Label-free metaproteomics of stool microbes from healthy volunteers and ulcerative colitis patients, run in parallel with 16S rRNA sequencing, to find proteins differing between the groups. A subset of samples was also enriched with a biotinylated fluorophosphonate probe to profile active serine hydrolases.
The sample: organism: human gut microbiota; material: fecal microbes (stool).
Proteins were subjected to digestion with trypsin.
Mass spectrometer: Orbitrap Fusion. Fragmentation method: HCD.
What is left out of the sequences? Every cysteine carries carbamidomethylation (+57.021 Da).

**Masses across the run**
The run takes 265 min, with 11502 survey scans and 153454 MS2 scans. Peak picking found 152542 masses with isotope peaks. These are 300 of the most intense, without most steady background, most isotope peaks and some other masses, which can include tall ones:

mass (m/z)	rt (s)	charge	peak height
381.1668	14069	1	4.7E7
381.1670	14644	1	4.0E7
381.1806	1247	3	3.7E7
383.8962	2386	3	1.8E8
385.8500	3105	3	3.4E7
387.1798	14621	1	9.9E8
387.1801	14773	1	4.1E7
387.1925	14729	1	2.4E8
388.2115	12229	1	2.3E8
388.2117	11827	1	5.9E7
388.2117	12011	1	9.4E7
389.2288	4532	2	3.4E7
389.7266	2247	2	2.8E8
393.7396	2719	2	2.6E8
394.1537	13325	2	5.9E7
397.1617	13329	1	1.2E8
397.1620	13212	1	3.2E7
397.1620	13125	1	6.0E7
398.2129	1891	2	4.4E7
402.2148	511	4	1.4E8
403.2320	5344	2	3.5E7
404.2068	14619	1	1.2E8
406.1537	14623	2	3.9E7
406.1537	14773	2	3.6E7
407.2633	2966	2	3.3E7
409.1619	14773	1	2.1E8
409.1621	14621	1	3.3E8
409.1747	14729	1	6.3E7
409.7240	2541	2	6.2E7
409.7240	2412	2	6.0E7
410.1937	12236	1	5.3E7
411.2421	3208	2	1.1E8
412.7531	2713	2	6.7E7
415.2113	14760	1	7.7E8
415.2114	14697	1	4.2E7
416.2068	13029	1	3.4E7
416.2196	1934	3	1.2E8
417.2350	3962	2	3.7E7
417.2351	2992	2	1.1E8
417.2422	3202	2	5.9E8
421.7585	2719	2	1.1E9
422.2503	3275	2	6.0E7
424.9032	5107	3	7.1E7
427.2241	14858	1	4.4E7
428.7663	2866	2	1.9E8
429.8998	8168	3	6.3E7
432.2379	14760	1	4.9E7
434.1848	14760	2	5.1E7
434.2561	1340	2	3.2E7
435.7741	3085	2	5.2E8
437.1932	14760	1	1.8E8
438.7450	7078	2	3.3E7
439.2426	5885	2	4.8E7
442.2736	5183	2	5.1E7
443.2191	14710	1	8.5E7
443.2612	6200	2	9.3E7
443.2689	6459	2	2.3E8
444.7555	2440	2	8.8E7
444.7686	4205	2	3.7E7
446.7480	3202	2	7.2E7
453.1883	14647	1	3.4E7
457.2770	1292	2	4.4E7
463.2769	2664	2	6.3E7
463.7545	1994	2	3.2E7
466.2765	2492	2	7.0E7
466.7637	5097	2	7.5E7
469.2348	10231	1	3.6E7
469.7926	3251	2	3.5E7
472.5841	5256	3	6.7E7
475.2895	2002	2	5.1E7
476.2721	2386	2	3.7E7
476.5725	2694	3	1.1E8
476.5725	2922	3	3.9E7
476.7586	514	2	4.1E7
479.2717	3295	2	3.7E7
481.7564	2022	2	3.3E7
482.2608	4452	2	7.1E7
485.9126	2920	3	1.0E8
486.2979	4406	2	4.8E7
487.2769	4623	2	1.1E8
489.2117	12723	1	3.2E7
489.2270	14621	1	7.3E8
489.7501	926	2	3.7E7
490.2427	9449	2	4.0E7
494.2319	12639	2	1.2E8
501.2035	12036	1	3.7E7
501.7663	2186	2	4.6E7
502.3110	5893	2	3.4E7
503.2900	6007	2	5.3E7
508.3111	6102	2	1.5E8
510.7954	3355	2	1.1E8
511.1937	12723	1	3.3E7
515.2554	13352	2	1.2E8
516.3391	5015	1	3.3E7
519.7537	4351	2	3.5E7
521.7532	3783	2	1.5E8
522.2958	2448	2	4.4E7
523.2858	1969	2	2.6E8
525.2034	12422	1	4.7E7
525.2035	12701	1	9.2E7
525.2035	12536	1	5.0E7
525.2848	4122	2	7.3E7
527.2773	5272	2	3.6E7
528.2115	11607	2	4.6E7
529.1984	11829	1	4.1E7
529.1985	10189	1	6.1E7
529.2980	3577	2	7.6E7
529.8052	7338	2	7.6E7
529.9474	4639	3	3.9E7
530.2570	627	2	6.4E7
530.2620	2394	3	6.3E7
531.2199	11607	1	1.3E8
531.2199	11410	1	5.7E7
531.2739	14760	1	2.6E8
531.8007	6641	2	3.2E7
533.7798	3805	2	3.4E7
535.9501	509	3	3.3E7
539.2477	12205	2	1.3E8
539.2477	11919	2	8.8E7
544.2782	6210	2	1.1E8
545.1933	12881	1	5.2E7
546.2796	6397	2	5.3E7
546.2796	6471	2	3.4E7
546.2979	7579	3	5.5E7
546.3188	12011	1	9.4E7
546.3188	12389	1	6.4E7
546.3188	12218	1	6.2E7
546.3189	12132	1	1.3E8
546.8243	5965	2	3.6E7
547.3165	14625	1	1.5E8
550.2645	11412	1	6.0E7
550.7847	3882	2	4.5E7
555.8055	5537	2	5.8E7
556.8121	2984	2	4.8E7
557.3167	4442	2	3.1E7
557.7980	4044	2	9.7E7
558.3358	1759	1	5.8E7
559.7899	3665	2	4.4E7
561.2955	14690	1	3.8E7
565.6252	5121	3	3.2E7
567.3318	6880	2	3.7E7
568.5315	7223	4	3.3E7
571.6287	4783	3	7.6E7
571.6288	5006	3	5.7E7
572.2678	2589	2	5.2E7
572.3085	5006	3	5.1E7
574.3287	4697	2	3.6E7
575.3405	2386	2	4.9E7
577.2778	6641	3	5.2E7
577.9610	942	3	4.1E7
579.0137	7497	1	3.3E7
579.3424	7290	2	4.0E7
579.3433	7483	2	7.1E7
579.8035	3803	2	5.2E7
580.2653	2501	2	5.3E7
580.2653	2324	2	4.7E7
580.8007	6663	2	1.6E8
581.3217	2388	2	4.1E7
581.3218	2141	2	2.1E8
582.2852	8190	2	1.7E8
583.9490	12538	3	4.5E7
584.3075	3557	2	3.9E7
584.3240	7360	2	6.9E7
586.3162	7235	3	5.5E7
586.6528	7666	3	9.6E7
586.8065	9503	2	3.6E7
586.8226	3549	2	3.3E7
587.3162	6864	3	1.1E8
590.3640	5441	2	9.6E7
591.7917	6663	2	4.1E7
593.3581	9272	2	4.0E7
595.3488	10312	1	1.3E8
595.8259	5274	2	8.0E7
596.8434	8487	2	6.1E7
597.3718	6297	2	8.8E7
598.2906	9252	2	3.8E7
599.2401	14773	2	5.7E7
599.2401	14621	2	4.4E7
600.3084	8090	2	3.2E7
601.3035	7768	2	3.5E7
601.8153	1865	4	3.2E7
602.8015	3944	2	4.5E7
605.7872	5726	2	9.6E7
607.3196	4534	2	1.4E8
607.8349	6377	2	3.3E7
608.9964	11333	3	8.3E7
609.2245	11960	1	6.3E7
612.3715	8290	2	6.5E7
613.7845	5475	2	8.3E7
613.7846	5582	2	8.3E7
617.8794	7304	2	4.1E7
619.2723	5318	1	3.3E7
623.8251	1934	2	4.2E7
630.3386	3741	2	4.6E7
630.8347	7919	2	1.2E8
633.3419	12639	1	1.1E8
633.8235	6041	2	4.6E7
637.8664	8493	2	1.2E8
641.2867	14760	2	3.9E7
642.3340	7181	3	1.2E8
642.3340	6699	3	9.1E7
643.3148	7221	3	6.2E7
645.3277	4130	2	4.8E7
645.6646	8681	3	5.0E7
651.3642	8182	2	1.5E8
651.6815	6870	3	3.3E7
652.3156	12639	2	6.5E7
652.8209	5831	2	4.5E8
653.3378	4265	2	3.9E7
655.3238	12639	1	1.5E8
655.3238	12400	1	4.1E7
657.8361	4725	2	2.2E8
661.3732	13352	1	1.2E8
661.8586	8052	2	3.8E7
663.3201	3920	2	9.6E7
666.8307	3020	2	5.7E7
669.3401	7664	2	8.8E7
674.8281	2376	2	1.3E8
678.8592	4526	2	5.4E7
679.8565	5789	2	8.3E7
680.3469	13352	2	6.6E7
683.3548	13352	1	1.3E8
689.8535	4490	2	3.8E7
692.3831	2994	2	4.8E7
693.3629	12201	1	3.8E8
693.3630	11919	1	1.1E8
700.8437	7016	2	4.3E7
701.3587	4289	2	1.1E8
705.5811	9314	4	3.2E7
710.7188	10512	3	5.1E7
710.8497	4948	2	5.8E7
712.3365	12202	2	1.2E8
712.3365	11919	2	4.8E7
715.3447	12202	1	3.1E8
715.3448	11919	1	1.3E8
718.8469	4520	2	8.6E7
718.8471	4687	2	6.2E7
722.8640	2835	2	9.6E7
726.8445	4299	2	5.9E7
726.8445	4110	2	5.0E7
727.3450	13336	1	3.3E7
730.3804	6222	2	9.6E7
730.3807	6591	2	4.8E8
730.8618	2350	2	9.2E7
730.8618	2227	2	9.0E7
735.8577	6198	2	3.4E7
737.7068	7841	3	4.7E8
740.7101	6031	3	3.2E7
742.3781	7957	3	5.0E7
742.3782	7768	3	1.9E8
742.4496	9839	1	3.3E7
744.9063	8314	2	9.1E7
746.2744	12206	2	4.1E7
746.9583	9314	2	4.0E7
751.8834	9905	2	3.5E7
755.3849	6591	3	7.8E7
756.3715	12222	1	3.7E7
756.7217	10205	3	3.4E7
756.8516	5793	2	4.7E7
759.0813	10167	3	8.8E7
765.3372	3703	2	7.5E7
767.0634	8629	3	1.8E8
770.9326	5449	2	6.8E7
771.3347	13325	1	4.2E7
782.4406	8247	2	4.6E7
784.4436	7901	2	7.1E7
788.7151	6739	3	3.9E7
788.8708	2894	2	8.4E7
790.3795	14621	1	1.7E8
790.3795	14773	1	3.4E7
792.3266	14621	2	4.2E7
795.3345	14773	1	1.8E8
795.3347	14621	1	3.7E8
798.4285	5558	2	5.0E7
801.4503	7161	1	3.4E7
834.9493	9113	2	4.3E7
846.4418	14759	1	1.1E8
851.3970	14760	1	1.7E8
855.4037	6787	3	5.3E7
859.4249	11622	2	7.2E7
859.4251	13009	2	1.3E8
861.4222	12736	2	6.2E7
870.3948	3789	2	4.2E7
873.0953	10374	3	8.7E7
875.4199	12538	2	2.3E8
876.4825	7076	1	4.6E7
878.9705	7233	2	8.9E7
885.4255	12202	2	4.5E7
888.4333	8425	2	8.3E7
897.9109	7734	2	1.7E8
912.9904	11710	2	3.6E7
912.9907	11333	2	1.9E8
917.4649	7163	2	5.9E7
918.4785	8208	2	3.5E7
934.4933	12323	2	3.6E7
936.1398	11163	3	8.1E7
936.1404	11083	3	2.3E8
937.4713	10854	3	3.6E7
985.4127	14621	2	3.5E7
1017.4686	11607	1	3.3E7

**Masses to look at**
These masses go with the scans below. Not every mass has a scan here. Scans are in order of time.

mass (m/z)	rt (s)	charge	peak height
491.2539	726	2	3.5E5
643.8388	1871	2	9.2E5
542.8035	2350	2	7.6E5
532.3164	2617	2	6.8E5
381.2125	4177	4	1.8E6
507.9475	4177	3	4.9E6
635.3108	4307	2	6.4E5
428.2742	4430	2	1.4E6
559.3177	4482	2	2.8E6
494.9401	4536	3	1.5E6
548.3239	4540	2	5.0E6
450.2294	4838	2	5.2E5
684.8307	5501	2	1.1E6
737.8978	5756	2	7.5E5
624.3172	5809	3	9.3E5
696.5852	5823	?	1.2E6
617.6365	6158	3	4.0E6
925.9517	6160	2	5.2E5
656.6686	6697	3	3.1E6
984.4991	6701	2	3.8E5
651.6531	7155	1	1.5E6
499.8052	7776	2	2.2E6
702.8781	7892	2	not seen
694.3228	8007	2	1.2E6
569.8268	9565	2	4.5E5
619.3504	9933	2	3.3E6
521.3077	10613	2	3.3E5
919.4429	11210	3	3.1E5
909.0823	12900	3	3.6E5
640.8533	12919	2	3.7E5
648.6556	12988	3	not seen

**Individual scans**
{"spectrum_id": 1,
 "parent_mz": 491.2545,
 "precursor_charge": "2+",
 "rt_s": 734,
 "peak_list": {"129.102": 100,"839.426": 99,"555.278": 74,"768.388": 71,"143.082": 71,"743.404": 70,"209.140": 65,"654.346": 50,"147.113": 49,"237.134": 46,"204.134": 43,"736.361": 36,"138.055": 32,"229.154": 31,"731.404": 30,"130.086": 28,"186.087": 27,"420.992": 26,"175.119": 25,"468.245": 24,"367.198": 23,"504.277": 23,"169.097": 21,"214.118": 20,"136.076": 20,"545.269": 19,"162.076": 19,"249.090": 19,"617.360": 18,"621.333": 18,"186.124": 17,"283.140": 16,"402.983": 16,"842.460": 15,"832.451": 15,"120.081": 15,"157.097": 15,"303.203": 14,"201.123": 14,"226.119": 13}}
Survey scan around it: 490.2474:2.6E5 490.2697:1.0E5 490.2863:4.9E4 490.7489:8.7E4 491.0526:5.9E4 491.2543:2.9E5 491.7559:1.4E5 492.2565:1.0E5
Assignments: [(147.113, "y1"), (367.198, "y3"), (468.245, "y4"), (555.278, "y5"), (654.346, "y6"), (768.388, "y7"), (839.426, "y8"), (143.082, "b2"), (214.118, "b3"), (129.102, "y1-18"), (130.086, "y1-17"), (186.124, "a3"), (186.087, "internal-AN"), (136.076, "immonium Y")]
Peptide call: AAANVSTGYK (prob. 98%)

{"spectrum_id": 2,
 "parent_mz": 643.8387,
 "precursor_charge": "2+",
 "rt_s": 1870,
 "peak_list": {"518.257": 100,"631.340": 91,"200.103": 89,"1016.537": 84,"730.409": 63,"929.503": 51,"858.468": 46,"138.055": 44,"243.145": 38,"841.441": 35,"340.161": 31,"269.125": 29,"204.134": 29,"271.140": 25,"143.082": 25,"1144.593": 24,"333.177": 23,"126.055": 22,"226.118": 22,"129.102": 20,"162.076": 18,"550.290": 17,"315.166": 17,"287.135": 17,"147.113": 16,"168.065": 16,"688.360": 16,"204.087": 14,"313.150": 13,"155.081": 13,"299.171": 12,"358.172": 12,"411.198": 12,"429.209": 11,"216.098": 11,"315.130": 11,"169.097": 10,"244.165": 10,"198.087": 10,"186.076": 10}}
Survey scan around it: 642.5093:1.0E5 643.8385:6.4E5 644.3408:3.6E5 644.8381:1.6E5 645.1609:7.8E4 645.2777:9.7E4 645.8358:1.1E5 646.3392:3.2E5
Assignments: [(147.113, "y1"), (204.134, "y2"), (333.177, "y3"), (518.257, "y5"), (631.340, "y6"), (730.409, "y7"), (858.468, "y8"), (929.503, "y9"), (1016.537, "y10"), (1144.593, "y12"), (143.082, "b2"), (200.103, "b3"), (271.140, "b4"), (358.172, "b5"), (429.209, "b6"), (129.102, "y1-18"), (315.166, "y3-18"), (841.441, "y8-17"), (340.161, "b5-18"), (411.198, "b6-18"), (243.145, "a4"), (198.087, "internal-GAS-18"), (216.098, "internal-GAS"), (269.125, "internal-SAQ-18"), (287.135, "internal-SAQ"), (299.171, "internal-AQV"), (315.130, "internal-GQE")]
Peptide call: AAGASAQVLGQEGK (prob. 99%)

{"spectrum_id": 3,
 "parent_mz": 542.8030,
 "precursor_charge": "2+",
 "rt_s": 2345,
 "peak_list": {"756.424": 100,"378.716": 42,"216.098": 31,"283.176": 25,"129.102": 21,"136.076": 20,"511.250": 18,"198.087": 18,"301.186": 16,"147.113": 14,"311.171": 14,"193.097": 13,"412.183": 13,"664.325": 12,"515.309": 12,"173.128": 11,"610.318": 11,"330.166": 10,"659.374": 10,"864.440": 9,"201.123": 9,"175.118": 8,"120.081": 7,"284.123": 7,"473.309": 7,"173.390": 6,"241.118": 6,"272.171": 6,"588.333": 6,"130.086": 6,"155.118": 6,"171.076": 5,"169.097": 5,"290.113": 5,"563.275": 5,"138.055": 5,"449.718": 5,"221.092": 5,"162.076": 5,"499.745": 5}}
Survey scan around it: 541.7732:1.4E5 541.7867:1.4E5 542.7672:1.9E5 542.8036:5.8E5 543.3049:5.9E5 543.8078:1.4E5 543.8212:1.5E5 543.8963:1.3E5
Assignments: [(147.113, "y1"), (473.309, "y5"), (588.333, "y6"), (659.374, "y7"), (756.424, "y8"), (378.716, "y8(2+)"), (216.098, "b3"), (129.102, "y1-18"), (130.086, "y1-17"), (198.087, "b3-18"), (311.171, "b4-18"), (169.097, "internal-PA"), (173.128, "internal-SL-28"), (201.123, "internal-SL"), (284.123, "internal-PAD"), (412.183, "internal-PADGA"), (511.250, "internal-PADGAV")]
Peptide call: AGSLPADGAVVK (prob. 99%)

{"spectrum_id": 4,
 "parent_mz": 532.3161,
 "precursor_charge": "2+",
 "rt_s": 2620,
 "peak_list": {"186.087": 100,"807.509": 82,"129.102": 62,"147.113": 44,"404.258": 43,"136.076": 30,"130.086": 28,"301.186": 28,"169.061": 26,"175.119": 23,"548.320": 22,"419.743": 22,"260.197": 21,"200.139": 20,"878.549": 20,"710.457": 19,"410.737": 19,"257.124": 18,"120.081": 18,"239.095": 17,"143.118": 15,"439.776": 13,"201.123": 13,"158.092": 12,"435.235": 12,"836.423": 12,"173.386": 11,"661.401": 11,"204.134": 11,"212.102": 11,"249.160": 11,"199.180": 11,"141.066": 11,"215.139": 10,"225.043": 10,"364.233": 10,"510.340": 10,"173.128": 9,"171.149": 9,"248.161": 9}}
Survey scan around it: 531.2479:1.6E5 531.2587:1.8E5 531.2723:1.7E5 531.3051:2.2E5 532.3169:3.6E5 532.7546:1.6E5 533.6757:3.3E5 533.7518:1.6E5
Assignments: [(147.113, "y1"), (260.197, "y2"), (510.340, "y4"), (710.457, "y6"), (807.509, "y7"), (404.258, "y7(2+)"), (878.549, "y8"), (439.776, "y8(2+)"), (186.087, "b2"), (257.124, "b3"), (129.102, "y1-18"), (130.086, "y1-17"), (169.061, "b2-17"), (158.092, "a2"), (173.128, "internal-SL-28"), (201.123, "internal-SL"), (364.233, "internal-LHI"), (435.235, "internal-PSLH"), (548.320, "internal-PSLHI"), (661.401, "internal-PSLHII")]
Peptide call: ANAPSLHIIK (prob. 99%)

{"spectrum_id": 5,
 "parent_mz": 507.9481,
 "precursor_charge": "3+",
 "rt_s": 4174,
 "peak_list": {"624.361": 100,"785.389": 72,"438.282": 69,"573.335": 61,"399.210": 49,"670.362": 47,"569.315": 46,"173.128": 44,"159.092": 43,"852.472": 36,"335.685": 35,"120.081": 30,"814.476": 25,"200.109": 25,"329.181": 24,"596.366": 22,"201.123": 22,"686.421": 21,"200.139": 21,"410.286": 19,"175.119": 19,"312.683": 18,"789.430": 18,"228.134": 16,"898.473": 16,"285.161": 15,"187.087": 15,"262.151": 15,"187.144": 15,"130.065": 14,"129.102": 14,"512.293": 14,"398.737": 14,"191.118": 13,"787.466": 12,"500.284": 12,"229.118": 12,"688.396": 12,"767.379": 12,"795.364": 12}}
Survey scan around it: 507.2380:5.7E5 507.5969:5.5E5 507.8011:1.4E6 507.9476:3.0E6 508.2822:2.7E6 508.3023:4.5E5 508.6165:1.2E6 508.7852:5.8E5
Assignments: [(175.119, "y1"), (262.151, "y2"), (399.210, "y3"), (200.109, "y3(2+)"), (512.293, "y4"), (569.315, "y5"), (285.161, "y5(2+)"), (670.362, "y6"), (335.685, "y6(2+)"), (785.389, "y7"), (898.473, "y8"), (438.282, "b4"), (624.361, "b5"), (312.683, "b5(2+)"), (852.472, "b7"), (767.379, "y7-18"), (410.286, "a4"), (596.366, "a5"), (201.123, "internal-ID-28"), (229.118, "internal-ID"), (159.092, "immonium W")]
Peptide call: RPAIWIDTGIHSR (prob. 99%)

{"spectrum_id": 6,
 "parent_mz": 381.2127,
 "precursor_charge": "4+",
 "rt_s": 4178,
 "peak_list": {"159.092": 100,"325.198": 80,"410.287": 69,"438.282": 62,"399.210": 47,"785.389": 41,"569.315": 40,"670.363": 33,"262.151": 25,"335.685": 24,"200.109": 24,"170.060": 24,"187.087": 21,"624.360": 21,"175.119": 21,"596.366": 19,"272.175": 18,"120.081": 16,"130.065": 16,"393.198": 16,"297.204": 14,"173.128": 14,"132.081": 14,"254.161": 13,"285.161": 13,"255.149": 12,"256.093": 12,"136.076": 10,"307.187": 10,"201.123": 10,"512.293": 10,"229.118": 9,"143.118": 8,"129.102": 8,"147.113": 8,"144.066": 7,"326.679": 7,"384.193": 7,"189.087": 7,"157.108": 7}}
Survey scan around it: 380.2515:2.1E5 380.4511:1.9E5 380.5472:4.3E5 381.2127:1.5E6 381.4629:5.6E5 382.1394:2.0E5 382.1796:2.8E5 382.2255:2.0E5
Same neutral mass as scan 5, in a different charge state and at about the same time. Shared peaks include that scan's y3, y3(2+), y4, y5, y5(2+), y6, y6(2+) and y7.
Assignments: [(175.119, "y1"), (262.151, "y2"), (399.210, "y3"), (200.109, "y3(2+)"), (512.293, "y4"), (569.315, "y5"), (285.161, "y5(2+)"), (670.363, "y6"), (335.685, "y6(2+)"), (785.389, "y7"), (393.198, "y7(2+)"), (254.161, "b2"), (325.198, "b3"), (438.282, "b4"), (624.360, "b5"), (157.108, "y1-18"), (326.679, "y6-18(2+)"), (384.193, "y7-18(2+)"), (307.187, "b3-18"), (297.204, "a3"), (410.287, "a4"), (596.366, "a5"), (201.123, "internal-ID-28"), (229.118, "internal-ID"), (159.092, "immonium W")]
Peptide call: RPAIWIDTGIHSR (prob. 99%)

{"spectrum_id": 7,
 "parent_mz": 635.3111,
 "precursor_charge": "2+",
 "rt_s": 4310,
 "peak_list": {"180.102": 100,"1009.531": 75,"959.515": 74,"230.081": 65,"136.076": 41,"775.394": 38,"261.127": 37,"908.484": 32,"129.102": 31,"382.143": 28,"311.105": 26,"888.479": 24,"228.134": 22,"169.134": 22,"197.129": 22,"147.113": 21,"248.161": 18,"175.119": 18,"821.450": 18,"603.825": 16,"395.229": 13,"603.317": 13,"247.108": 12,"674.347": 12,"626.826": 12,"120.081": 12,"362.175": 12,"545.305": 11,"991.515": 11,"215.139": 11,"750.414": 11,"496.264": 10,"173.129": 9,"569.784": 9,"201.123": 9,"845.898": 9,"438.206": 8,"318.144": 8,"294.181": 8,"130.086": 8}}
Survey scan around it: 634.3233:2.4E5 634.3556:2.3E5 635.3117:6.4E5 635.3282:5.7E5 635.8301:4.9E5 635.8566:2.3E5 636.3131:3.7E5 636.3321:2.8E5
Assignments: [(175.119, "y1"), (545.305, "y4"), (674.347, "y5"), (775.394, "y6"), (888.479, "y7"), (959.515, "y8"), (311.105, "b2"), (382.143, "b3"), (247.108, "b2-64"), (318.144, "b3-64"), (136.076, "immonium Y")]
Peptide call: YM[Oxidation]ALTELQER (prob. 99%)
Looks chimeric with: LM[Oxidation]TSAQNLFTK/2 at m/z 635.33, with y1 147.113, y2 248.161, b2 261.127, b3 362.175, y3 395.229, y6 750.414, y7 821.450, y8 908.484, y9 1009.531

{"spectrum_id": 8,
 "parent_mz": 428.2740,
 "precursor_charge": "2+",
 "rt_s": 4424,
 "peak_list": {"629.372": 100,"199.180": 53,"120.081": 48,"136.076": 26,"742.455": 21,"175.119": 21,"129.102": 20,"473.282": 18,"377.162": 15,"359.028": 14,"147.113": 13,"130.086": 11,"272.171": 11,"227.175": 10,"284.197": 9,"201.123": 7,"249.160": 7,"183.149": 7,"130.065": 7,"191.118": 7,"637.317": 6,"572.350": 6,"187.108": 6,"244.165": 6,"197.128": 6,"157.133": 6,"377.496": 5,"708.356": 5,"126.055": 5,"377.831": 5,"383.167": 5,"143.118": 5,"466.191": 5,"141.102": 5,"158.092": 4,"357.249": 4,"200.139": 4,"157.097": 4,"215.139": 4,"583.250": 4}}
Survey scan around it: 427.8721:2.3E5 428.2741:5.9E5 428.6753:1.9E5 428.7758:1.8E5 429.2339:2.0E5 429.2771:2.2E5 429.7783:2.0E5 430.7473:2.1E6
Assignments: [(175.119, "y1"), (473.282, "y4"), (572.350, "y5"), (629.372, "y6"), (742.455, "y7"), (227.175, "b2"), (284.197, "b3"), (158.092, "y1-17"), (199.180, "a2"), (129.102, "internal-GV-28"), (157.097, "internal-GV")]
Peptide call: ILGVANLR (prob. 99%)

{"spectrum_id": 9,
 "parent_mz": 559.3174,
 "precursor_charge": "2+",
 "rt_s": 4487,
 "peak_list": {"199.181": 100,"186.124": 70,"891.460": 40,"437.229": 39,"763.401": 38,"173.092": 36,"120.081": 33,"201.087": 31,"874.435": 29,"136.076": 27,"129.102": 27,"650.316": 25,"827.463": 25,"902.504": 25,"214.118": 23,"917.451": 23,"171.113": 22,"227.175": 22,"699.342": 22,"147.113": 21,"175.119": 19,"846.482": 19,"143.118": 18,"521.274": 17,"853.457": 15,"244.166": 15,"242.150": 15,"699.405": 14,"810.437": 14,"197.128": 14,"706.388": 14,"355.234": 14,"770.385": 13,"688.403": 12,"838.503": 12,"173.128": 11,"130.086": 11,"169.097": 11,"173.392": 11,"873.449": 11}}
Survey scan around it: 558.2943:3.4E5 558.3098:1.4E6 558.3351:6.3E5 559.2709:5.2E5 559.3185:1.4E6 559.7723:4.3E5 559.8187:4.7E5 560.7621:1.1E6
Assignments: [(147.113, "y1"), (521.274, "y4"), (650.316, "y5"), (763.401, "y6"), (891.460, "y7"), (227.175, "b2"), (355.234, "b3"), (129.102, "y1-18"), (130.086, "y1-17"), (699.405, "y6-64"), (827.463, "y7-64"), (873.449, "y7-18"), (874.435, "y7-17"), (437.229, "y7-18(2+)"), (199.181, "a2")]
Peptide call: IIQLENM[Oxidation]LK (prob. 99%)

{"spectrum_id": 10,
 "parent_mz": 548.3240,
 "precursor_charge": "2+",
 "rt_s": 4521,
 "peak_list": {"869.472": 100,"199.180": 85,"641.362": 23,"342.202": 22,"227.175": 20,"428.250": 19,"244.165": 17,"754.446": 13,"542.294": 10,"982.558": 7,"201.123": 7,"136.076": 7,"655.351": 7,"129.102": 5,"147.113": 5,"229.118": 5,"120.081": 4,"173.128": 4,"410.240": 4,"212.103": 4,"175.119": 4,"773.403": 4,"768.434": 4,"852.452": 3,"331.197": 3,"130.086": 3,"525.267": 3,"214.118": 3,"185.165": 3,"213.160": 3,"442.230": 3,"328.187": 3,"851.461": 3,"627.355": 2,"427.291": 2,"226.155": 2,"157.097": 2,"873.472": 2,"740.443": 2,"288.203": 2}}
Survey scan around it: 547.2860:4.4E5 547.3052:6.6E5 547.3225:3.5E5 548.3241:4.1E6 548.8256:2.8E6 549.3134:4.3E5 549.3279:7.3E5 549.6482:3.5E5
Assignments: [(147.113, "y1"), (244.165, "y2"), (331.197, "y3"), (428.250, "y4"), (542.294, "y5"), (641.362, "y6"), (754.446, "y7"), (869.472, "y8"), (982.558, "y9"), (227.175, "b2"), (342.202, "b3"), (129.102, "y1-18"), (130.086, "y1-17"), (226.155, "y2-18"), (410.240, "y4-18"), (525.267, "y5-17"), (851.461, "y8-18"), (852.452, "y8-17"), (199.180, "a2"), (185.165, "internal-IV-28"), (201.123, "internal-ID-28"), (212.103, "internal-NP"), (213.160, "internal-IV"), (214.118, "internal-VN"), (229.118, "internal-ID"), (328.187, "internal-DIV"), (442.230, "internal-DIVN")]
Peptide call: LIDIVNPSPK (prob. 99%)

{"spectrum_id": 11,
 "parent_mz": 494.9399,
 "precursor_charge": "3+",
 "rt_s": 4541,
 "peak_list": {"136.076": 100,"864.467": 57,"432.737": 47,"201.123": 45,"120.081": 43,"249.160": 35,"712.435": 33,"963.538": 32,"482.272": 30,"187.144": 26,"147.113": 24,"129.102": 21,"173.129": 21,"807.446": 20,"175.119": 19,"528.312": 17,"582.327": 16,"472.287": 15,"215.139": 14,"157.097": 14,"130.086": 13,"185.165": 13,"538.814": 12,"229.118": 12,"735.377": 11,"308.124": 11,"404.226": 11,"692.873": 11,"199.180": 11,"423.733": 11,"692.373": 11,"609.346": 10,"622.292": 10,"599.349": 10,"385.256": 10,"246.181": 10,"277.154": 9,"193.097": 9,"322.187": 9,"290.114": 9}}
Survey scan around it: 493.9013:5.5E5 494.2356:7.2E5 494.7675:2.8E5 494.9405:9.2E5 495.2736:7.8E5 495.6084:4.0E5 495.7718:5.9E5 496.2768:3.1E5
Assignments: [(175.119, "y1"), (385.256, "y3"), (472.287, "y4"), (609.346, "y5"), (807.446, "y7"), (404.226, "y7(2+)"), (864.467, "y8"), (432.737, "y8(2+)"), (963.538, "y9"), (482.272, "y9(2+)"), (538.814, "y10(2+)"), (582.327, "y11(2+)"), (692.373, "y13(2+)"), (157.097, "b2"), (423.733, "y8-18(2+)"), (129.102, "a2"), (173.129, "internal-SI-28"), (201.123, "internal-SI"), (290.114, "internal-GYS-18"), (308.124, "internal-GYS"), (136.076, "immonium Y"), (692.873, "y13(2+)+i")]
Peptide call: VGYSIVGPTHSPLR (prob. 99%)

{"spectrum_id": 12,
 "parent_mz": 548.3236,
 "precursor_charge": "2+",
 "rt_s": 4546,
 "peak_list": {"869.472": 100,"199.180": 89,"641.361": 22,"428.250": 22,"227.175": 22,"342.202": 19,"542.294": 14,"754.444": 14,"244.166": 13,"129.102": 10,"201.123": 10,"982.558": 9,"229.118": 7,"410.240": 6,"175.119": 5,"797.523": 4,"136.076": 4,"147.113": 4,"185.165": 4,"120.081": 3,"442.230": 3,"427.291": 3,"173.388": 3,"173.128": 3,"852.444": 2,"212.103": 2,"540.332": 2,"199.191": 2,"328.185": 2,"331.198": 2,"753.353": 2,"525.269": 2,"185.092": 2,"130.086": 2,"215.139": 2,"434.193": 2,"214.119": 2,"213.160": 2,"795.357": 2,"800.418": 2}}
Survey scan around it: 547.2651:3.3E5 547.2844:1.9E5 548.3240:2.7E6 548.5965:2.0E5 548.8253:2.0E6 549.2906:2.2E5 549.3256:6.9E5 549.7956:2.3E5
The same precursor as scan 10 and at about the same time. Shared peaks include scan 10's y2, y3, y4, y5, y6, y7, y8 and y9.
Assignments: [(147.113, "y1"), (244.166, "y2"), (331.198, "y3"), (428.250, "y4"), (542.294, "y5"), (641.361, "y6"), (754.444, "y7"), (869.472, "y8"), (982.558, "y9"), (227.175, "b2"), (342.202, "b3"), (129.102, "y1-18"), (130.086, "y1-17"), (410.240, "y4-18"), (525.269, "y5-17"), (852.444, "y8-17"), (199.180, "a2"), (185.092, "internal-PS"), (185.165, "internal-IV-28"), (201.123, "internal-ID-28"), (212.103, "internal-NP"), (213.160, "internal-IV"), (214.119, "internal-VN"), (229.118, "internal-ID"), (328.185, "internal-DIV"), (442.230, "internal-DIVN")]
Peptide call: LIDIVNPSPK (prob. 99%)

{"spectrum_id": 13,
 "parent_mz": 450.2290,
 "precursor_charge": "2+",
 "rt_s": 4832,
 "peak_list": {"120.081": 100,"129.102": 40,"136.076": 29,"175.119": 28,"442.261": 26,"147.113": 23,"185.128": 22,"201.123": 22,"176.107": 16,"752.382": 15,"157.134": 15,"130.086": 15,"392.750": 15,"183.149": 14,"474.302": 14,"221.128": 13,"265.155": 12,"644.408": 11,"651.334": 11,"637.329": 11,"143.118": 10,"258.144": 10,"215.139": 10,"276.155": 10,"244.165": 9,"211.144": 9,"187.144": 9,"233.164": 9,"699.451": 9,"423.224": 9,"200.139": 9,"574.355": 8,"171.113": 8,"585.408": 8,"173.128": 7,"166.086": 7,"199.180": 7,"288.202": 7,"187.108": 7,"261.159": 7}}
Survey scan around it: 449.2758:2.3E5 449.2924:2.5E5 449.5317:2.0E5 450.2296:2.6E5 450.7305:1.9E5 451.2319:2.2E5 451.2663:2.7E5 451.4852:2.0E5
Assignments: [(147.113, "y1"), (276.155, "y2"), (423.224, "y3"), (651.334, "y5"), (752.382, "y6"), (129.102, "y1-18"), (130.086, "y1-17"), (258.144, "y2-18"), (221.128, "a2"), (120.081, "immonium F")]
Peptide call: FTDLFEK (prob. 45%); or FTDIFEK (prob. 45%)
The sequence fits with Ile and with Leu.

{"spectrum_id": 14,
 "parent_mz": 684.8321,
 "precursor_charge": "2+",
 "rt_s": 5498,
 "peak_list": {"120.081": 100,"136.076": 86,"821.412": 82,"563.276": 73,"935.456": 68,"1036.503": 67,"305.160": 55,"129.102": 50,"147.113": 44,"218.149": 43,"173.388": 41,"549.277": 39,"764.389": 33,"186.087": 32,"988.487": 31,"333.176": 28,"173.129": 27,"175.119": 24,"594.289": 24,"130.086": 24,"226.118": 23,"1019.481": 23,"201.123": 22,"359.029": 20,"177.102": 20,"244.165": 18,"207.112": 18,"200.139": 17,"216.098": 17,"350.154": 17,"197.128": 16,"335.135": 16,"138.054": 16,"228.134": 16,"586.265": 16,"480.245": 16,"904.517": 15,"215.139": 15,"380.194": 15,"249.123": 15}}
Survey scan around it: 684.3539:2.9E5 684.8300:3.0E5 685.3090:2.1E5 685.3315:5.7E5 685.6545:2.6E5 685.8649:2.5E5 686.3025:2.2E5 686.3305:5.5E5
Assignments: [(147.113, "y1"), (218.149, "y2"), (333.176, "y3"), (480.245, "y4"), (594.289, "y5"), (764.389, "y7"), (821.412, "y8"), (935.456, "y9"), (186.087, "b3"), (129.102, "y1-18"), (130.086, "y1-17"), (200.139, "y2-18"), (201.123, "y2-17"), (1019.481, "y10-17"), (216.098, "internal-TN"), (228.134, "internal-LN"), (249.123, "internal-FT"), (120.081, "immonium F")]
Peptide call: AGGFTNGGLNFDAK (prob. 99%)

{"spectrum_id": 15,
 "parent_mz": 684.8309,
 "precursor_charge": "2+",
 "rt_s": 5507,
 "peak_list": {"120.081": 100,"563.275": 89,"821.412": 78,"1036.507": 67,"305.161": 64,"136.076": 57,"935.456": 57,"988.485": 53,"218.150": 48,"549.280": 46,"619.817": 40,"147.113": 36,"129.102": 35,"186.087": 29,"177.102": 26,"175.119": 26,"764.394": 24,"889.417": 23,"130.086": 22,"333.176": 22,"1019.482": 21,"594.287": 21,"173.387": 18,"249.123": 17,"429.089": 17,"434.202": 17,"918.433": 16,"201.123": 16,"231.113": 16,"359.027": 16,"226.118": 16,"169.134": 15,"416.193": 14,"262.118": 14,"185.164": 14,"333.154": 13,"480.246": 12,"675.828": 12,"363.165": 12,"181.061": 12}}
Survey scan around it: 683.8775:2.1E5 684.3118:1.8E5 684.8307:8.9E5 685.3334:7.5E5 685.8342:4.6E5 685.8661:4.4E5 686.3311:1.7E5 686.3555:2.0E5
The same precursor as scan 14 and at about the same time. The peaks in common include scan 14's y1, y2, y3, y4, y5, y7, y8 and y9.
Assignments: [(147.113, "y1"), (218.150, "y2"), (333.176, "y3"), (480.246, "y4"), (594.287, "y5"), (764.394, "y7"), (821.412, "y8"), (935.456, "y9"), (1036.507, "y10"), (186.087, "b3"), (333.154, "b4"), (434.202, "b5"), (889.417, "b10"), (129.102, "y1-18"), (130.086, "y1-17"), (201.123, "y2-17"), (918.433, "y9-17"), (1019.482, "y10-17"), (416.193, "b5-18"), (305.161, "a4"), (675.828, "parent-18(2+)"), (231.113, "internal-FT-18"), (249.123, "internal-FT"), (262.118, "internal-NF"), (363.165, "internal-FTN"), (120.081, "immonium F")]
Peptide call: AGGFTNGGLNFDAK (prob. 99%)

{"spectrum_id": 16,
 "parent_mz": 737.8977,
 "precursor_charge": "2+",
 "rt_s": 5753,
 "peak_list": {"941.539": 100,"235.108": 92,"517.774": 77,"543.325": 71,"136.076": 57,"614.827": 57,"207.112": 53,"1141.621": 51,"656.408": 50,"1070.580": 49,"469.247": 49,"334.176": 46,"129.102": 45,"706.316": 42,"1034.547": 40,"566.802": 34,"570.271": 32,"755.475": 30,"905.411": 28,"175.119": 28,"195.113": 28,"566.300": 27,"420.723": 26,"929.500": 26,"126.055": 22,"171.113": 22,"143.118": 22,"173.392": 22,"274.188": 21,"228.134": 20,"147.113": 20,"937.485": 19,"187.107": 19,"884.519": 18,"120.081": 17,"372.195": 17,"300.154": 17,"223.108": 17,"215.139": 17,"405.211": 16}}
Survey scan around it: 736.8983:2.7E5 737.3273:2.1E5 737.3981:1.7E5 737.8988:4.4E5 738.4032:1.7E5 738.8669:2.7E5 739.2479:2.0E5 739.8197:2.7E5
Assignments: [(175.119, "y1"), (543.325, "y5"), (656.408, "y6"), (755.475, "y7"), (884.519, "y8"), (941.539, "y9"), (1070.580, "y10"), (1141.621, "y11"), (235.108, "b2"), (334.176, "b3"), (405.211, "b4"), (207.112, "a2"), (143.118, "internal-VA-28"), (171.113, "internal-VA"), (300.154, "internal-VAE"), (136.076, "immonium Y")]
Peptide call: AYVAEGEVLPVATR (prob. 99%)

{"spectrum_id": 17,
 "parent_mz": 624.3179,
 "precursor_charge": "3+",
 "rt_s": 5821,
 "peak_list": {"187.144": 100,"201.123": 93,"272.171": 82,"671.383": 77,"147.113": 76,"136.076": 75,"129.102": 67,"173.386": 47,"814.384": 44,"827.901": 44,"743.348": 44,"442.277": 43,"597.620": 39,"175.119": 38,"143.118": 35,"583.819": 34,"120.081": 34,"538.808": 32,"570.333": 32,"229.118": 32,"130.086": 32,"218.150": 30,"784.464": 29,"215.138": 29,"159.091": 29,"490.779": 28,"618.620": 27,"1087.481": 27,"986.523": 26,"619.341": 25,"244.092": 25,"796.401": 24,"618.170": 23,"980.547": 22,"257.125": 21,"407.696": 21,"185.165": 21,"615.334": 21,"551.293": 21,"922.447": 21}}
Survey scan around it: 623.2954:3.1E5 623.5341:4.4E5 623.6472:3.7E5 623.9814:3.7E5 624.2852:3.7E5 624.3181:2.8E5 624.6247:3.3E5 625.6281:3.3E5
Assignments: [(175.119, "y1"), (272.171, "y2"), (442.277, "y4"), (570.333, "y5"), (671.383, "y6"), (784.464, "y7"), (986.523, "y9"), (743.348, "b8"), (814.384, "b9"), (407.696, "b9(2+)"), (1087.481, "b12"), (120.081, "immonium F")]
Peptide call: SFHSGGVAAASDITQGLPR (prob. 99%)

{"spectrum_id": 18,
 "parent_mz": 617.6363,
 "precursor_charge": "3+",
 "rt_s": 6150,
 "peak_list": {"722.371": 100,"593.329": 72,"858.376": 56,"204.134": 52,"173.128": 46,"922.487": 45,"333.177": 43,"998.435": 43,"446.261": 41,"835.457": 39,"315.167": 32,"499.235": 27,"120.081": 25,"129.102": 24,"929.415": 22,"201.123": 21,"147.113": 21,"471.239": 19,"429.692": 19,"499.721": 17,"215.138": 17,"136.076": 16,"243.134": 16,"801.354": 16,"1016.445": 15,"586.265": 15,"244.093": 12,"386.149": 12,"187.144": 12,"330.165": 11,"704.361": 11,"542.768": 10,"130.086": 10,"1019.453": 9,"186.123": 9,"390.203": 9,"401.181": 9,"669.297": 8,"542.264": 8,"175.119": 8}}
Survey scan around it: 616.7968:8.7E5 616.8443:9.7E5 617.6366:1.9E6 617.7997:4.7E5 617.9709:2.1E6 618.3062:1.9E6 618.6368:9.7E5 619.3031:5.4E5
Assignments: [(147.113, "y1"), (204.134, "y2"), (333.177, "y3"), (446.261, "y4"), (593.329, "y5"), (722.371, "y6"), (835.457, "y7"), (922.487, "y8"), (386.149, "b3"), (499.235, "b4"), (586.265, "b5"), (801.354, "b8"), (401.181, "b8(2+)"), (858.376, "b9"), (429.692, "b9(2+)"), (929.415, "b10"), (1016.445, "b11"), (129.102, "y1-18"), (130.086, "y1-17"), (186.123, "y2-18"), (315.167, "y3-18"), (704.361, "y6-18"), (669.297, "b6-18"), (998.435, "b11-18"), (499.721, "b11-18(2+)"), (471.239, "a4"), (173.128, "internal-IS-28"), (201.123, "internal-IS"), (215.138, "internal-LE-28"), (243.134, "internal-LE"), (330.165, "internal-SLE"), (390.203, "internal-LEF"), (120.081, "immonium F")]
Peptide call: M[Oxidation]THISTGGGASLEFLEGK (prob. 99%)

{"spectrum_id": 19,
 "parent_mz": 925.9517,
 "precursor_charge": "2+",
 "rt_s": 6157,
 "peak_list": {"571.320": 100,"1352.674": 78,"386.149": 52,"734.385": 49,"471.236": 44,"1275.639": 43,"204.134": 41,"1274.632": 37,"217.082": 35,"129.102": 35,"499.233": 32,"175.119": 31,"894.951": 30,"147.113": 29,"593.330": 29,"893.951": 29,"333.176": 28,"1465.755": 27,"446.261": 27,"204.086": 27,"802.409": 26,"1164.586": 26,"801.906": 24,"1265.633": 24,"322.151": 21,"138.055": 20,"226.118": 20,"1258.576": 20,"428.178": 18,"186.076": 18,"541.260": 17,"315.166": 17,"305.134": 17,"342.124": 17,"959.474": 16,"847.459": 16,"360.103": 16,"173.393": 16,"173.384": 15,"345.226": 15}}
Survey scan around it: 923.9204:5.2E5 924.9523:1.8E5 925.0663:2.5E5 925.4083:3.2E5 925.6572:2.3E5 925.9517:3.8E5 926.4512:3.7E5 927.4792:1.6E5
Same neutral mass as scan 18, in a different charge state and at about the same time. Shared peaks include that scan's b3, b4, y1, y2, y3, y4 and y5.
Assignments: [(147.113, "y1"), (204.134, "y2"), (333.176, "y3"), (446.261, "y4"), (593.330, "y5"), (1164.586, "y12"), (1265.633, "y13"), (1352.674, "y14"), (1465.755, "y15"), (801.906, "y16(2+)"), (386.149, "b3"), (499.233, "b4"), (1258.576, "b13"), (129.102, "y1-18"), (315.166, "y3-18"), (322.151, "b3-64"), (471.236, "a4"), (893.951, "parent-64(2+)"), (802.409, "y16(2+)+i")]
Peptide call: M[Oxidation]THISTGGGASLEFLEGK (prob. 99%)

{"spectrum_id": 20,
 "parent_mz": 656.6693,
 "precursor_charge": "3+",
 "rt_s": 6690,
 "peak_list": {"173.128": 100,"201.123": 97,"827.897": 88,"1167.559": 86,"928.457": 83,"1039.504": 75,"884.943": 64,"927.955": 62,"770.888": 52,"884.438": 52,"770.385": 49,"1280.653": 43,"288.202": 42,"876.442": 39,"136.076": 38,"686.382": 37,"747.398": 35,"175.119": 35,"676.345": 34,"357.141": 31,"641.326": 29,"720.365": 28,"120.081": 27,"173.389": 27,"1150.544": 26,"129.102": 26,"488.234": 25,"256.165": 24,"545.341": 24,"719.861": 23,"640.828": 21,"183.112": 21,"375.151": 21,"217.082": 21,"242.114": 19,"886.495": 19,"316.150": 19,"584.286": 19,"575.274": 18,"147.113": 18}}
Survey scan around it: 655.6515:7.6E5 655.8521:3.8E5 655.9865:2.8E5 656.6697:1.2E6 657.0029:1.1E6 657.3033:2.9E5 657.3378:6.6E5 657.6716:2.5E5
Assignments: [(175.119, "y1"), (288.202, "y2"), (545.341, "y4"), (747.398, "y6"), (876.442, "y7"), (1039.504, "y8"), (1167.559, "y9"), (584.286, "y9(2+)"), (1280.653, "y10"), (640.828, "y10(2+)"), (676.345, "y11(2+)"), (719.861, "y12(2+)"), (770.385, "y13(2+)"), (827.897, "y14(2+)"), (884.438, "y15(2+)"), (927.955, "y16(2+)"), (201.123, "b2"), (1150.544, "y9-17"), (575.274, "y9-18(2+)"), (183.112, "b2-18"), (173.128, "a2"), (217.082, "internal-DT"), (316.150, "internal-SID"), (375.151, "internal-DTSA"), (136.076, "immonium Y"), (641.326, "y10(2+)+i"), (720.365, "y12(2+)+i"), (770.888, "y13(2+)+i"), (884.943, "y15(2+)+i"), (928.457, "y16(2+)+i")]
Peptide call: ISIDTSAIQYESDKEIR (prob. 99%)

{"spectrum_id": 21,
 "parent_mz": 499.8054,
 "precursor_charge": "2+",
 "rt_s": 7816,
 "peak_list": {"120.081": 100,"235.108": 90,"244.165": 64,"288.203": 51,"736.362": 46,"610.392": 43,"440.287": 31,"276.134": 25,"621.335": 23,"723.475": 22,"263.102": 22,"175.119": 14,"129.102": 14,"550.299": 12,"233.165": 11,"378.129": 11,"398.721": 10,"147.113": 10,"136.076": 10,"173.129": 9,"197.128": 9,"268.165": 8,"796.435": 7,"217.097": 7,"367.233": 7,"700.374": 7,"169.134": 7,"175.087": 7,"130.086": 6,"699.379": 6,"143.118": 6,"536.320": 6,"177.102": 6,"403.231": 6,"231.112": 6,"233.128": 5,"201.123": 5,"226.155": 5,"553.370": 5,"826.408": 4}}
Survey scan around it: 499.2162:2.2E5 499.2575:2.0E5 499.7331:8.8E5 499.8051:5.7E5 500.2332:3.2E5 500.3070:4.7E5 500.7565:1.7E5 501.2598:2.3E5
Assignments: [(147.113, "y1"), (244.165, "y2"), (440.287, "y4"), (553.370, "y5"), (610.392, "y6"), (723.475, "y7"), (276.134, "b3"), (129.102, "y1-18"), (130.086, "y1-17"), (226.155, "y2-18"), (169.134, "internal-PV-28"), (197.128, "internal-PV"), (268.165, "internal-GIP"), (367.233, "internal-GIPV"), (120.081, "immonium F")]
Peptide call: AGFLGIPVPK (prob. 99%)

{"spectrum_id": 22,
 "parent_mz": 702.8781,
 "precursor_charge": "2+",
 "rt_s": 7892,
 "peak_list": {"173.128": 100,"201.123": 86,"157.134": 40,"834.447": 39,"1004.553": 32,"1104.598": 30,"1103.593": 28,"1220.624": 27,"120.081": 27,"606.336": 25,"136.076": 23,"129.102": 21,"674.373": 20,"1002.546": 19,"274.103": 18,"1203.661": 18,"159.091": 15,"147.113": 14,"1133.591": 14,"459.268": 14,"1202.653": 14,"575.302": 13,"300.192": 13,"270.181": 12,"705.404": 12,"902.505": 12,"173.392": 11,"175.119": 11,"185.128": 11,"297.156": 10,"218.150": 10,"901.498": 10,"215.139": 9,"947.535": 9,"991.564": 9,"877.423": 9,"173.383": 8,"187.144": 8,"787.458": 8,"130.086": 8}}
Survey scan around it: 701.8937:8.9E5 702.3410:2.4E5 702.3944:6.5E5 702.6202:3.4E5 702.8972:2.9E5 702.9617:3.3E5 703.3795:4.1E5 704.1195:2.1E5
Assignments: [(175.119, "y1"), (459.268, "y4"), (606.336, "y5"), (705.404, "y6"), (834.447, "y7"), (947.535, "y8"), (1004.553, "y9"), (1133.591, "y10"), (1220.624, "y11"), (185.128, "b2"), (157.134, "a2"), (274.103, "internal-SEG"), (120.081, "immonium F")]
Peptide call: AISEGIEVFGINR (prob. 99%)
Looks chimeric with: SIVTTNLVDEIAK/2 at m/z 701.89, with y1 147.113, b2 201.123, y2 218.150, b3 300.192, y5 575.302, y6 674.373, y7 787.458, y8 901.498, y9 1002.546, y10 1103.593

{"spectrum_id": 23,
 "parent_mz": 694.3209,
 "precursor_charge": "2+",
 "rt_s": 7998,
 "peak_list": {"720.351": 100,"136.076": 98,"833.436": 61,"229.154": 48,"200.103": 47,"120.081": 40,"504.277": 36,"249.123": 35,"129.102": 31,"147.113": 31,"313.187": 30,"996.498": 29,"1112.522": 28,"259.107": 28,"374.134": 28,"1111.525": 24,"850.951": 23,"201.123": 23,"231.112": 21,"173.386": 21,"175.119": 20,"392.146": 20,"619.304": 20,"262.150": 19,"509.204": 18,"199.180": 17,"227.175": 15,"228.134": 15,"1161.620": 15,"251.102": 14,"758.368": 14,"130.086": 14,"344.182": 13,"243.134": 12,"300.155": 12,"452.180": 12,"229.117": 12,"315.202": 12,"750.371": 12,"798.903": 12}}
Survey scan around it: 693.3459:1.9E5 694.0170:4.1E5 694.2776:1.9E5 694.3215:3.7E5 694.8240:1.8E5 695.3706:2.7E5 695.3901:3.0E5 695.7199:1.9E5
Assignments: [(175.119, "y1"), (262.150, "y2"), (504.277, "y4"), (619.304, "y5"), (720.351, "y6"), (833.436, "y7"), (996.498, "y8"), (1111.525, "y9"), (392.146, "b3"), (259.107, "b2-18"), (374.134, "b3-18"), (249.123, "a2"), (201.123, "internal-DI-28"), (229.117, "internal-DI"), (243.134, "internal-IE"), (120.081, "immonium F"), (136.076, "immonium Y"), (1112.522, "y9+i")]
Peptide call: EFDYITDIESR (prob. 99%)

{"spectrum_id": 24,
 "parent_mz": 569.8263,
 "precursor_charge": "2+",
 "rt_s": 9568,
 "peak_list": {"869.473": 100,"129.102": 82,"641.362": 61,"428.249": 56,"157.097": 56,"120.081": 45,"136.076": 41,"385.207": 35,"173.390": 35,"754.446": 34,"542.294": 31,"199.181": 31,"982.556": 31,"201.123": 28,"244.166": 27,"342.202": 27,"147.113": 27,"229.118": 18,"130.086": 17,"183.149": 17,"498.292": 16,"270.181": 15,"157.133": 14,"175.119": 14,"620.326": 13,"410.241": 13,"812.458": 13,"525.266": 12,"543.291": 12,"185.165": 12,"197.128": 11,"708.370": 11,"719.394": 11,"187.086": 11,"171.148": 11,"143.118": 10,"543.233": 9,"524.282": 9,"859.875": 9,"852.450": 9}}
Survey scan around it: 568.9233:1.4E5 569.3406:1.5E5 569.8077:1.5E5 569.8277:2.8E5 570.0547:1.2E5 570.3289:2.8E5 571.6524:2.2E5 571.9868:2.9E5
Relative to scan 10, the neutral mass is about 43.00 Da heavier. Recurring here: that scan's y1, y2, y4, y5, y6, y7, y8 and y9. Shifted by that mass: that scan's b2 to 270.181, b3 to 385.207.
Assignments: [(147.113, "y1"), (244.166, "y2"), (428.249, "y4"), (542.294, "y5"), (641.362, "y6"), (754.446, "y7"), (869.473, "y8"), (982.556, "y9"), (157.097, "b1"), (270.181, "b2"), (385.207, "b3"), (498.292, "b4"), (130.086, "y1-17"), (410.241, "y4-18"), (524.282, "y5-18"), (525.266, "y5-17"), (852.450, "y8-17"), (129.102, "a1"), (201.123, "internal-ID-28"), (229.118, "internal-ID"), (342.202, "internal-IDI")]
Peptide call: [Carbamyl]-LIDIVNPSPK (prob. 90%)

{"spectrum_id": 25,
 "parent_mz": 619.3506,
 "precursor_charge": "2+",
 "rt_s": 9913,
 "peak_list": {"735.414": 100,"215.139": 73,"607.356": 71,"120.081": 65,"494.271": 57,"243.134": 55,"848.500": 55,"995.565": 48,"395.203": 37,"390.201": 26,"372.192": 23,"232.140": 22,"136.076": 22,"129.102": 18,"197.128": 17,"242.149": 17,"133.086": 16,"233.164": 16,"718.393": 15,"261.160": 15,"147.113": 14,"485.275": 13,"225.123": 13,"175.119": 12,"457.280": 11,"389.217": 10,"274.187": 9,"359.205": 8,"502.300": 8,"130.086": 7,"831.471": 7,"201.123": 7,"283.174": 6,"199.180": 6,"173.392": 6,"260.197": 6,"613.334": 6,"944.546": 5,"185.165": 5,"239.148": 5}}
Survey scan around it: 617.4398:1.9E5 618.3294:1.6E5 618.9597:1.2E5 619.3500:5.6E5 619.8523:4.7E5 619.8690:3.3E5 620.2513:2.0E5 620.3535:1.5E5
Assignments: [(175.119, "y1"), (232.140, "y2"), (395.203, "y3"), (494.271, "y4"), (607.356, "y5"), (735.414, "y6"), (848.500, "y7"), (995.565, "y8"), (243.134, "b2"), (390.201, "b3"), (718.393, "y6-17"), (831.471, "y7-17"), (225.123, "b2-18"), (372.192, "b3-18"), (485.275, "b4-18"), (613.334, "b5-18"), (215.139, "a2"), (233.164, "internal-LF-28"), (242.149, "internal-LQ"), (261.160, "internal-LF"), (389.217, "internal-FLQ"), (502.300, "internal-LFLQ"), (120.081, "immonium F"), (136.076, "immonium Y")]
Peptide call: ELFLQIVYGR (prob. 99%)

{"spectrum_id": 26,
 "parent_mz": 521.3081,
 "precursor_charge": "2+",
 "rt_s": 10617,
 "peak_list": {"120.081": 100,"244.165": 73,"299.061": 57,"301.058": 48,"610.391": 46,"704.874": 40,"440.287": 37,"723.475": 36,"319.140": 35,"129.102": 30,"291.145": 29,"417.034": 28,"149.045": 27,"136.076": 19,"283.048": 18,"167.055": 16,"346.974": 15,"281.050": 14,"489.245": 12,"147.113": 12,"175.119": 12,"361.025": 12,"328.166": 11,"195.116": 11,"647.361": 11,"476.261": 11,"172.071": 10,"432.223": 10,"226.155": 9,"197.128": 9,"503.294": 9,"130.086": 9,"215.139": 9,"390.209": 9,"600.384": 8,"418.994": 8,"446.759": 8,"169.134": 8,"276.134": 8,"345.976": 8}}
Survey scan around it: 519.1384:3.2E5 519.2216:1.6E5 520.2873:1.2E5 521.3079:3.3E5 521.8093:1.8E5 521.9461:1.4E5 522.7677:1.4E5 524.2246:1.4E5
Relative to scan 21, the neutral mass is about 43.01 Da heavier. Recurring here: scan 21's y1, y2, y4, y6 and y7. Shifted by that mass: scan 21's b3 to 319.140.
Assignments: [(147.113, "y1"), (244.165, "y2"), (440.287, "y4"), (610.391, "y6"), (723.475, "y7"), (172.071, "b2"), (319.140, "b3"), (432.223, "b4"), (489.245, "b5"), (129.102, "y1-18"), (130.086, "y1-17"), (226.155, "y2-18"), (291.145, "a3"), (169.134, "internal-PV-28"), (197.128, "internal-PV"), (120.081, "immonium F")]
Peptide call: [Carbamyl]-AGFLGIPVPK (prob. 90%)

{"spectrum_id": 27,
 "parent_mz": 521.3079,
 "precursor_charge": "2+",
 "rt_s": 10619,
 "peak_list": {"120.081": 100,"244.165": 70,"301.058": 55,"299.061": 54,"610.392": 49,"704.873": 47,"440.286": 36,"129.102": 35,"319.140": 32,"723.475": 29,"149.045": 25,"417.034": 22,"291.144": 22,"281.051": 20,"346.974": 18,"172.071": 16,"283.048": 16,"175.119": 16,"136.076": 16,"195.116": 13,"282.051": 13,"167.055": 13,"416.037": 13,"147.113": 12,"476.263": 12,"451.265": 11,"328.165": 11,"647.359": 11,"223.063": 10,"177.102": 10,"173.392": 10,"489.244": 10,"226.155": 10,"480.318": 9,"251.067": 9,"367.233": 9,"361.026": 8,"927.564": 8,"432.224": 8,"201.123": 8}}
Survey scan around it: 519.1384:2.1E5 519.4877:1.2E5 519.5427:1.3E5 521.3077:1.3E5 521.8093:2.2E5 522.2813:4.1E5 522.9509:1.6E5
The same precursor as scan 26 and at about the same time. Recurring here: that scan's b3, b4, b5, y1, y2, y4, y6 and y7.
Assignments: [(147.113, "y1"), (244.165, "y2"), (440.286, "y4"), (610.392, "y6"), (723.475, "y7"), (927.564, "y9"), (172.071, "b2"), (319.140, "b3"), (432.224, "b4"), (489.244, "b5"), (129.102, "y1-18"), (226.155, "y2-18"), (291.144, "a3"), (367.233, "internal-GIPV"), (120.081, "immonium F")]
Peptide call: [Carbamyl]-AGFLGIPVPK (prob. 85%)

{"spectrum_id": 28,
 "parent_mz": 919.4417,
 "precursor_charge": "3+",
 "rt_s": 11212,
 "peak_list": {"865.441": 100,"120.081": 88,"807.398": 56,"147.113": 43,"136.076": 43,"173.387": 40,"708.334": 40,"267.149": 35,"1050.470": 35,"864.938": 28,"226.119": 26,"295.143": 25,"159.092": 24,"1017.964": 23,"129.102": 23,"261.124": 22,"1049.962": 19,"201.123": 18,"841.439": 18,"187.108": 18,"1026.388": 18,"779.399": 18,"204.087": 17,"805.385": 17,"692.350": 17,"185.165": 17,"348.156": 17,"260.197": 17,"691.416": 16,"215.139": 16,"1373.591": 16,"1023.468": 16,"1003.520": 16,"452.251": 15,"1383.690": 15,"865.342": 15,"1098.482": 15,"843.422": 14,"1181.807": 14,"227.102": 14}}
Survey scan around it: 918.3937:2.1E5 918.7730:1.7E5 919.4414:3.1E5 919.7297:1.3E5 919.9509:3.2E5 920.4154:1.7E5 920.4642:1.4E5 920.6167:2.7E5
Assignments: none
Peptide call: unknown

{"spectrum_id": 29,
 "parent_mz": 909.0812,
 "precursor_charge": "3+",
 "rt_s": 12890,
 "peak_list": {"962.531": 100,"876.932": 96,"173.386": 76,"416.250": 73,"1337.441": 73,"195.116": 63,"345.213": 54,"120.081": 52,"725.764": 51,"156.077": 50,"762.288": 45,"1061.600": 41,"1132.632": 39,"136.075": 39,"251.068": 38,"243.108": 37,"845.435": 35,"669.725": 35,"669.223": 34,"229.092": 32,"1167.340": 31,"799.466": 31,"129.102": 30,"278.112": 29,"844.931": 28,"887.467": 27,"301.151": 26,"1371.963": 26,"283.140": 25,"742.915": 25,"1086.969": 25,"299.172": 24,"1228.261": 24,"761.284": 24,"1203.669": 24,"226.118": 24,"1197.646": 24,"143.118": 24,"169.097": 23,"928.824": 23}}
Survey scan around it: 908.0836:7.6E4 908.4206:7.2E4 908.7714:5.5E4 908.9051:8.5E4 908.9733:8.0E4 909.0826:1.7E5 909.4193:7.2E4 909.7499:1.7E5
Assignments: none
Peptide call: no peptide assigned

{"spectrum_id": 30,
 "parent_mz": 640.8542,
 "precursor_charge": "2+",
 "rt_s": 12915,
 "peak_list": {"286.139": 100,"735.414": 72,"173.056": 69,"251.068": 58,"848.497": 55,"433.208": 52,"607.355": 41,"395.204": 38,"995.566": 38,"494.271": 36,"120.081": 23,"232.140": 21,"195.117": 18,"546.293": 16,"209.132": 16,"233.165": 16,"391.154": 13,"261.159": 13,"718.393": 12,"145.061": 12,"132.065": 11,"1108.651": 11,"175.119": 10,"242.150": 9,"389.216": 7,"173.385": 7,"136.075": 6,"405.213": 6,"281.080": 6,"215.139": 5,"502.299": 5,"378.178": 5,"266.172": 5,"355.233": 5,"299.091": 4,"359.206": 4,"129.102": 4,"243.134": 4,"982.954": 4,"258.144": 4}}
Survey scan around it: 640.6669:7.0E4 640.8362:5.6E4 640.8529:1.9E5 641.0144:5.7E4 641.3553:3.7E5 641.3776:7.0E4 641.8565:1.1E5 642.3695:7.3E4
Relative to scan 25, the neutral mass is about 43.01 Da heavier. Shared peaks include scan 25's y1, y2, y3, y4, y5, y6, y7 and y8. Moved by the same mass: that scan's b2 to 286.139, b3 to 433.208.
Assignments: [(175.119, "y1"), (232.140, "y2"), (395.204, "y3"), (494.271, "y4"), (607.355, "y5"), (735.414, "y6"), (848.497, "y7"), (995.566, "y8"), (1108.651, "y9"), (173.056, "b1"), (286.139, "b2"), (433.208, "b3"), (546.293, "b4"), (378.178, "y3-17"), (718.393, "y6-17"), (145.061, "a1"), (258.144, "a2"), (405.213, "a3"), (233.165, "internal-LF-28"), (242.150, "internal-LQ"), (261.159, "internal-LF"), (355.233, "internal-LQI"), (389.216, "internal-FLQ"), (502.299, "internal-LFLQ"), (120.081, "immonium F"), (136.075, "immonium Y")]
Peptide call: [Carbamyl]-ELFLQIVYGR (prob. 90%)

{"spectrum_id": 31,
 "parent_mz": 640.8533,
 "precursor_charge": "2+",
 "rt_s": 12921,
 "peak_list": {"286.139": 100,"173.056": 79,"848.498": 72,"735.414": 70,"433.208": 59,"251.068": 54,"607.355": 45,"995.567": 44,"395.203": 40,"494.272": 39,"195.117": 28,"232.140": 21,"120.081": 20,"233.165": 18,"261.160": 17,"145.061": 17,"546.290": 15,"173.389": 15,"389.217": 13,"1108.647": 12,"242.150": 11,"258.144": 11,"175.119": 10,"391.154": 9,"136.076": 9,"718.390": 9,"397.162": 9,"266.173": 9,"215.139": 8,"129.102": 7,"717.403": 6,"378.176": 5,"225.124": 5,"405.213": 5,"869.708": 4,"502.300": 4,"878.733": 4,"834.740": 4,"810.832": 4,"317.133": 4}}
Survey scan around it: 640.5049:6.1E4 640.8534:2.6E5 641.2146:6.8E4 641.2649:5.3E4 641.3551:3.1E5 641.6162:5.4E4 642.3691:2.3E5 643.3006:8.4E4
Same precursor as scan 30 and at about the same time. The peaks in common include that scan's y2, y3, y4, y5, y6, y7, y8 and y9.
Assignments: [(175.119, "y1"), (232.140, "y2"), (395.203, "y3"), (494.272, "y4"), (607.355, "y5"), (735.414, "y6"), (848.498, "y7"), (995.567, "y8"), (1108.647, "y9"), (173.056, "b1"), (286.139, "b2"), (433.208, "b3"), (546.290, "b4"), (378.176, "y3-17"), (718.390, "y6-17"), (145.061, "a1"), (258.144, "a2"), (405.213, "a3"), (233.165, "internal-LF-28"), (242.150, "internal-LQ"), (261.160, "internal-LF"), (389.217, "internal-FLQ"), (502.300, "internal-LFLQ"), (120.081, "immonium F"), (136.076, "immonium Y")]
Peptide call: [Carbamyl]-ELFLQIVYGR (prob. 90%)

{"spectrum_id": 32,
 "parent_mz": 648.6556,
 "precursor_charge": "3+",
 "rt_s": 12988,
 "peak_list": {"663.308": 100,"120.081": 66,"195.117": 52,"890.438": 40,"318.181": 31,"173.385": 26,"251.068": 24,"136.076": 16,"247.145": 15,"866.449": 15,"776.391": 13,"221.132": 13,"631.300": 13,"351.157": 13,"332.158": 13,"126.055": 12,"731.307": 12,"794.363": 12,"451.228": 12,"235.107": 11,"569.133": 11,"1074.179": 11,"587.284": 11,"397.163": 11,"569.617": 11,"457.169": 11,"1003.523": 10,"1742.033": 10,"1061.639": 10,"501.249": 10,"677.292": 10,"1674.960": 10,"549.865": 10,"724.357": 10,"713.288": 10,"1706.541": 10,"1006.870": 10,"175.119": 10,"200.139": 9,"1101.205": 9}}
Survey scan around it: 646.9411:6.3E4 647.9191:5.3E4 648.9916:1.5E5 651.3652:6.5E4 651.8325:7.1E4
Assignments: [(175.119, "y1"), (451.228, "y3"), (663.308, "y5"), (332.158, "y5(2+)"), (776.391, "y6"), (890.438, "y7"), (1003.523, "y8"), (235.107, "b2"), (731.307, "b6"), (713.288, "b6-18"), (120.081, "immonium F")]
Peptide call: FSFSDFPLLNLPDEFR (prob. 99%)

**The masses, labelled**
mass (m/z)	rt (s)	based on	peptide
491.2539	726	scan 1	AAANVSTGYK
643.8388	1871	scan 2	AAGASAQVLGQEGK
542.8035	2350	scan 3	AGSLPADGAVVK
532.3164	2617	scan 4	ANAPSLHIIK
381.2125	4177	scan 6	RPAIWIDTGIHSR
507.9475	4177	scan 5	RPAIWIDTGIHSR
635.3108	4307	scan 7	YM[Oxidation]ALTELQER
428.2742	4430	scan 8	ILGVANLR
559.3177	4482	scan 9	IIQLENM[Oxidation]LK
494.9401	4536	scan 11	VGYSIVGPTHSPLR
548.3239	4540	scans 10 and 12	LIDIVNPSPK
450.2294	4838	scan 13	FTDLFEK (I or L uncertain)
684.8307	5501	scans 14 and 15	AGGFTNGGLNFDAK
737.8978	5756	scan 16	AYVAEGEVLPVATR
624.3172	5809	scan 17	SFHSGGVAAASDITQGLPR
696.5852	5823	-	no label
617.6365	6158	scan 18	M[Oxidation]THISTGGGASLEFLEGK
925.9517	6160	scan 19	M[Oxidation]THISTGGGASLEFLEGK
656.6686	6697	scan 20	ISIDTSAIQYESDKEIR
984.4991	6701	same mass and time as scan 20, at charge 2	ISIDTSAIQYESDKEIR
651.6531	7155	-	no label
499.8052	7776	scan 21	AGFLGIPVPK
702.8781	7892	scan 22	AISEGIEVFGINR
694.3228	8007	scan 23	EFDYITDIESR
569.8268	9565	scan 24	[Carbamyl]-LIDIVNPSPK
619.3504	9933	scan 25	ELFLQIVYGR
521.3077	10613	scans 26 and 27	[Carbamyl]-AGFLGIPVPK
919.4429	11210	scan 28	no label
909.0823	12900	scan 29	no label
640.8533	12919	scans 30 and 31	[Carbamyl]-ELFLQIVYGR
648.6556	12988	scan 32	FSFSDFPLLNLPDEFR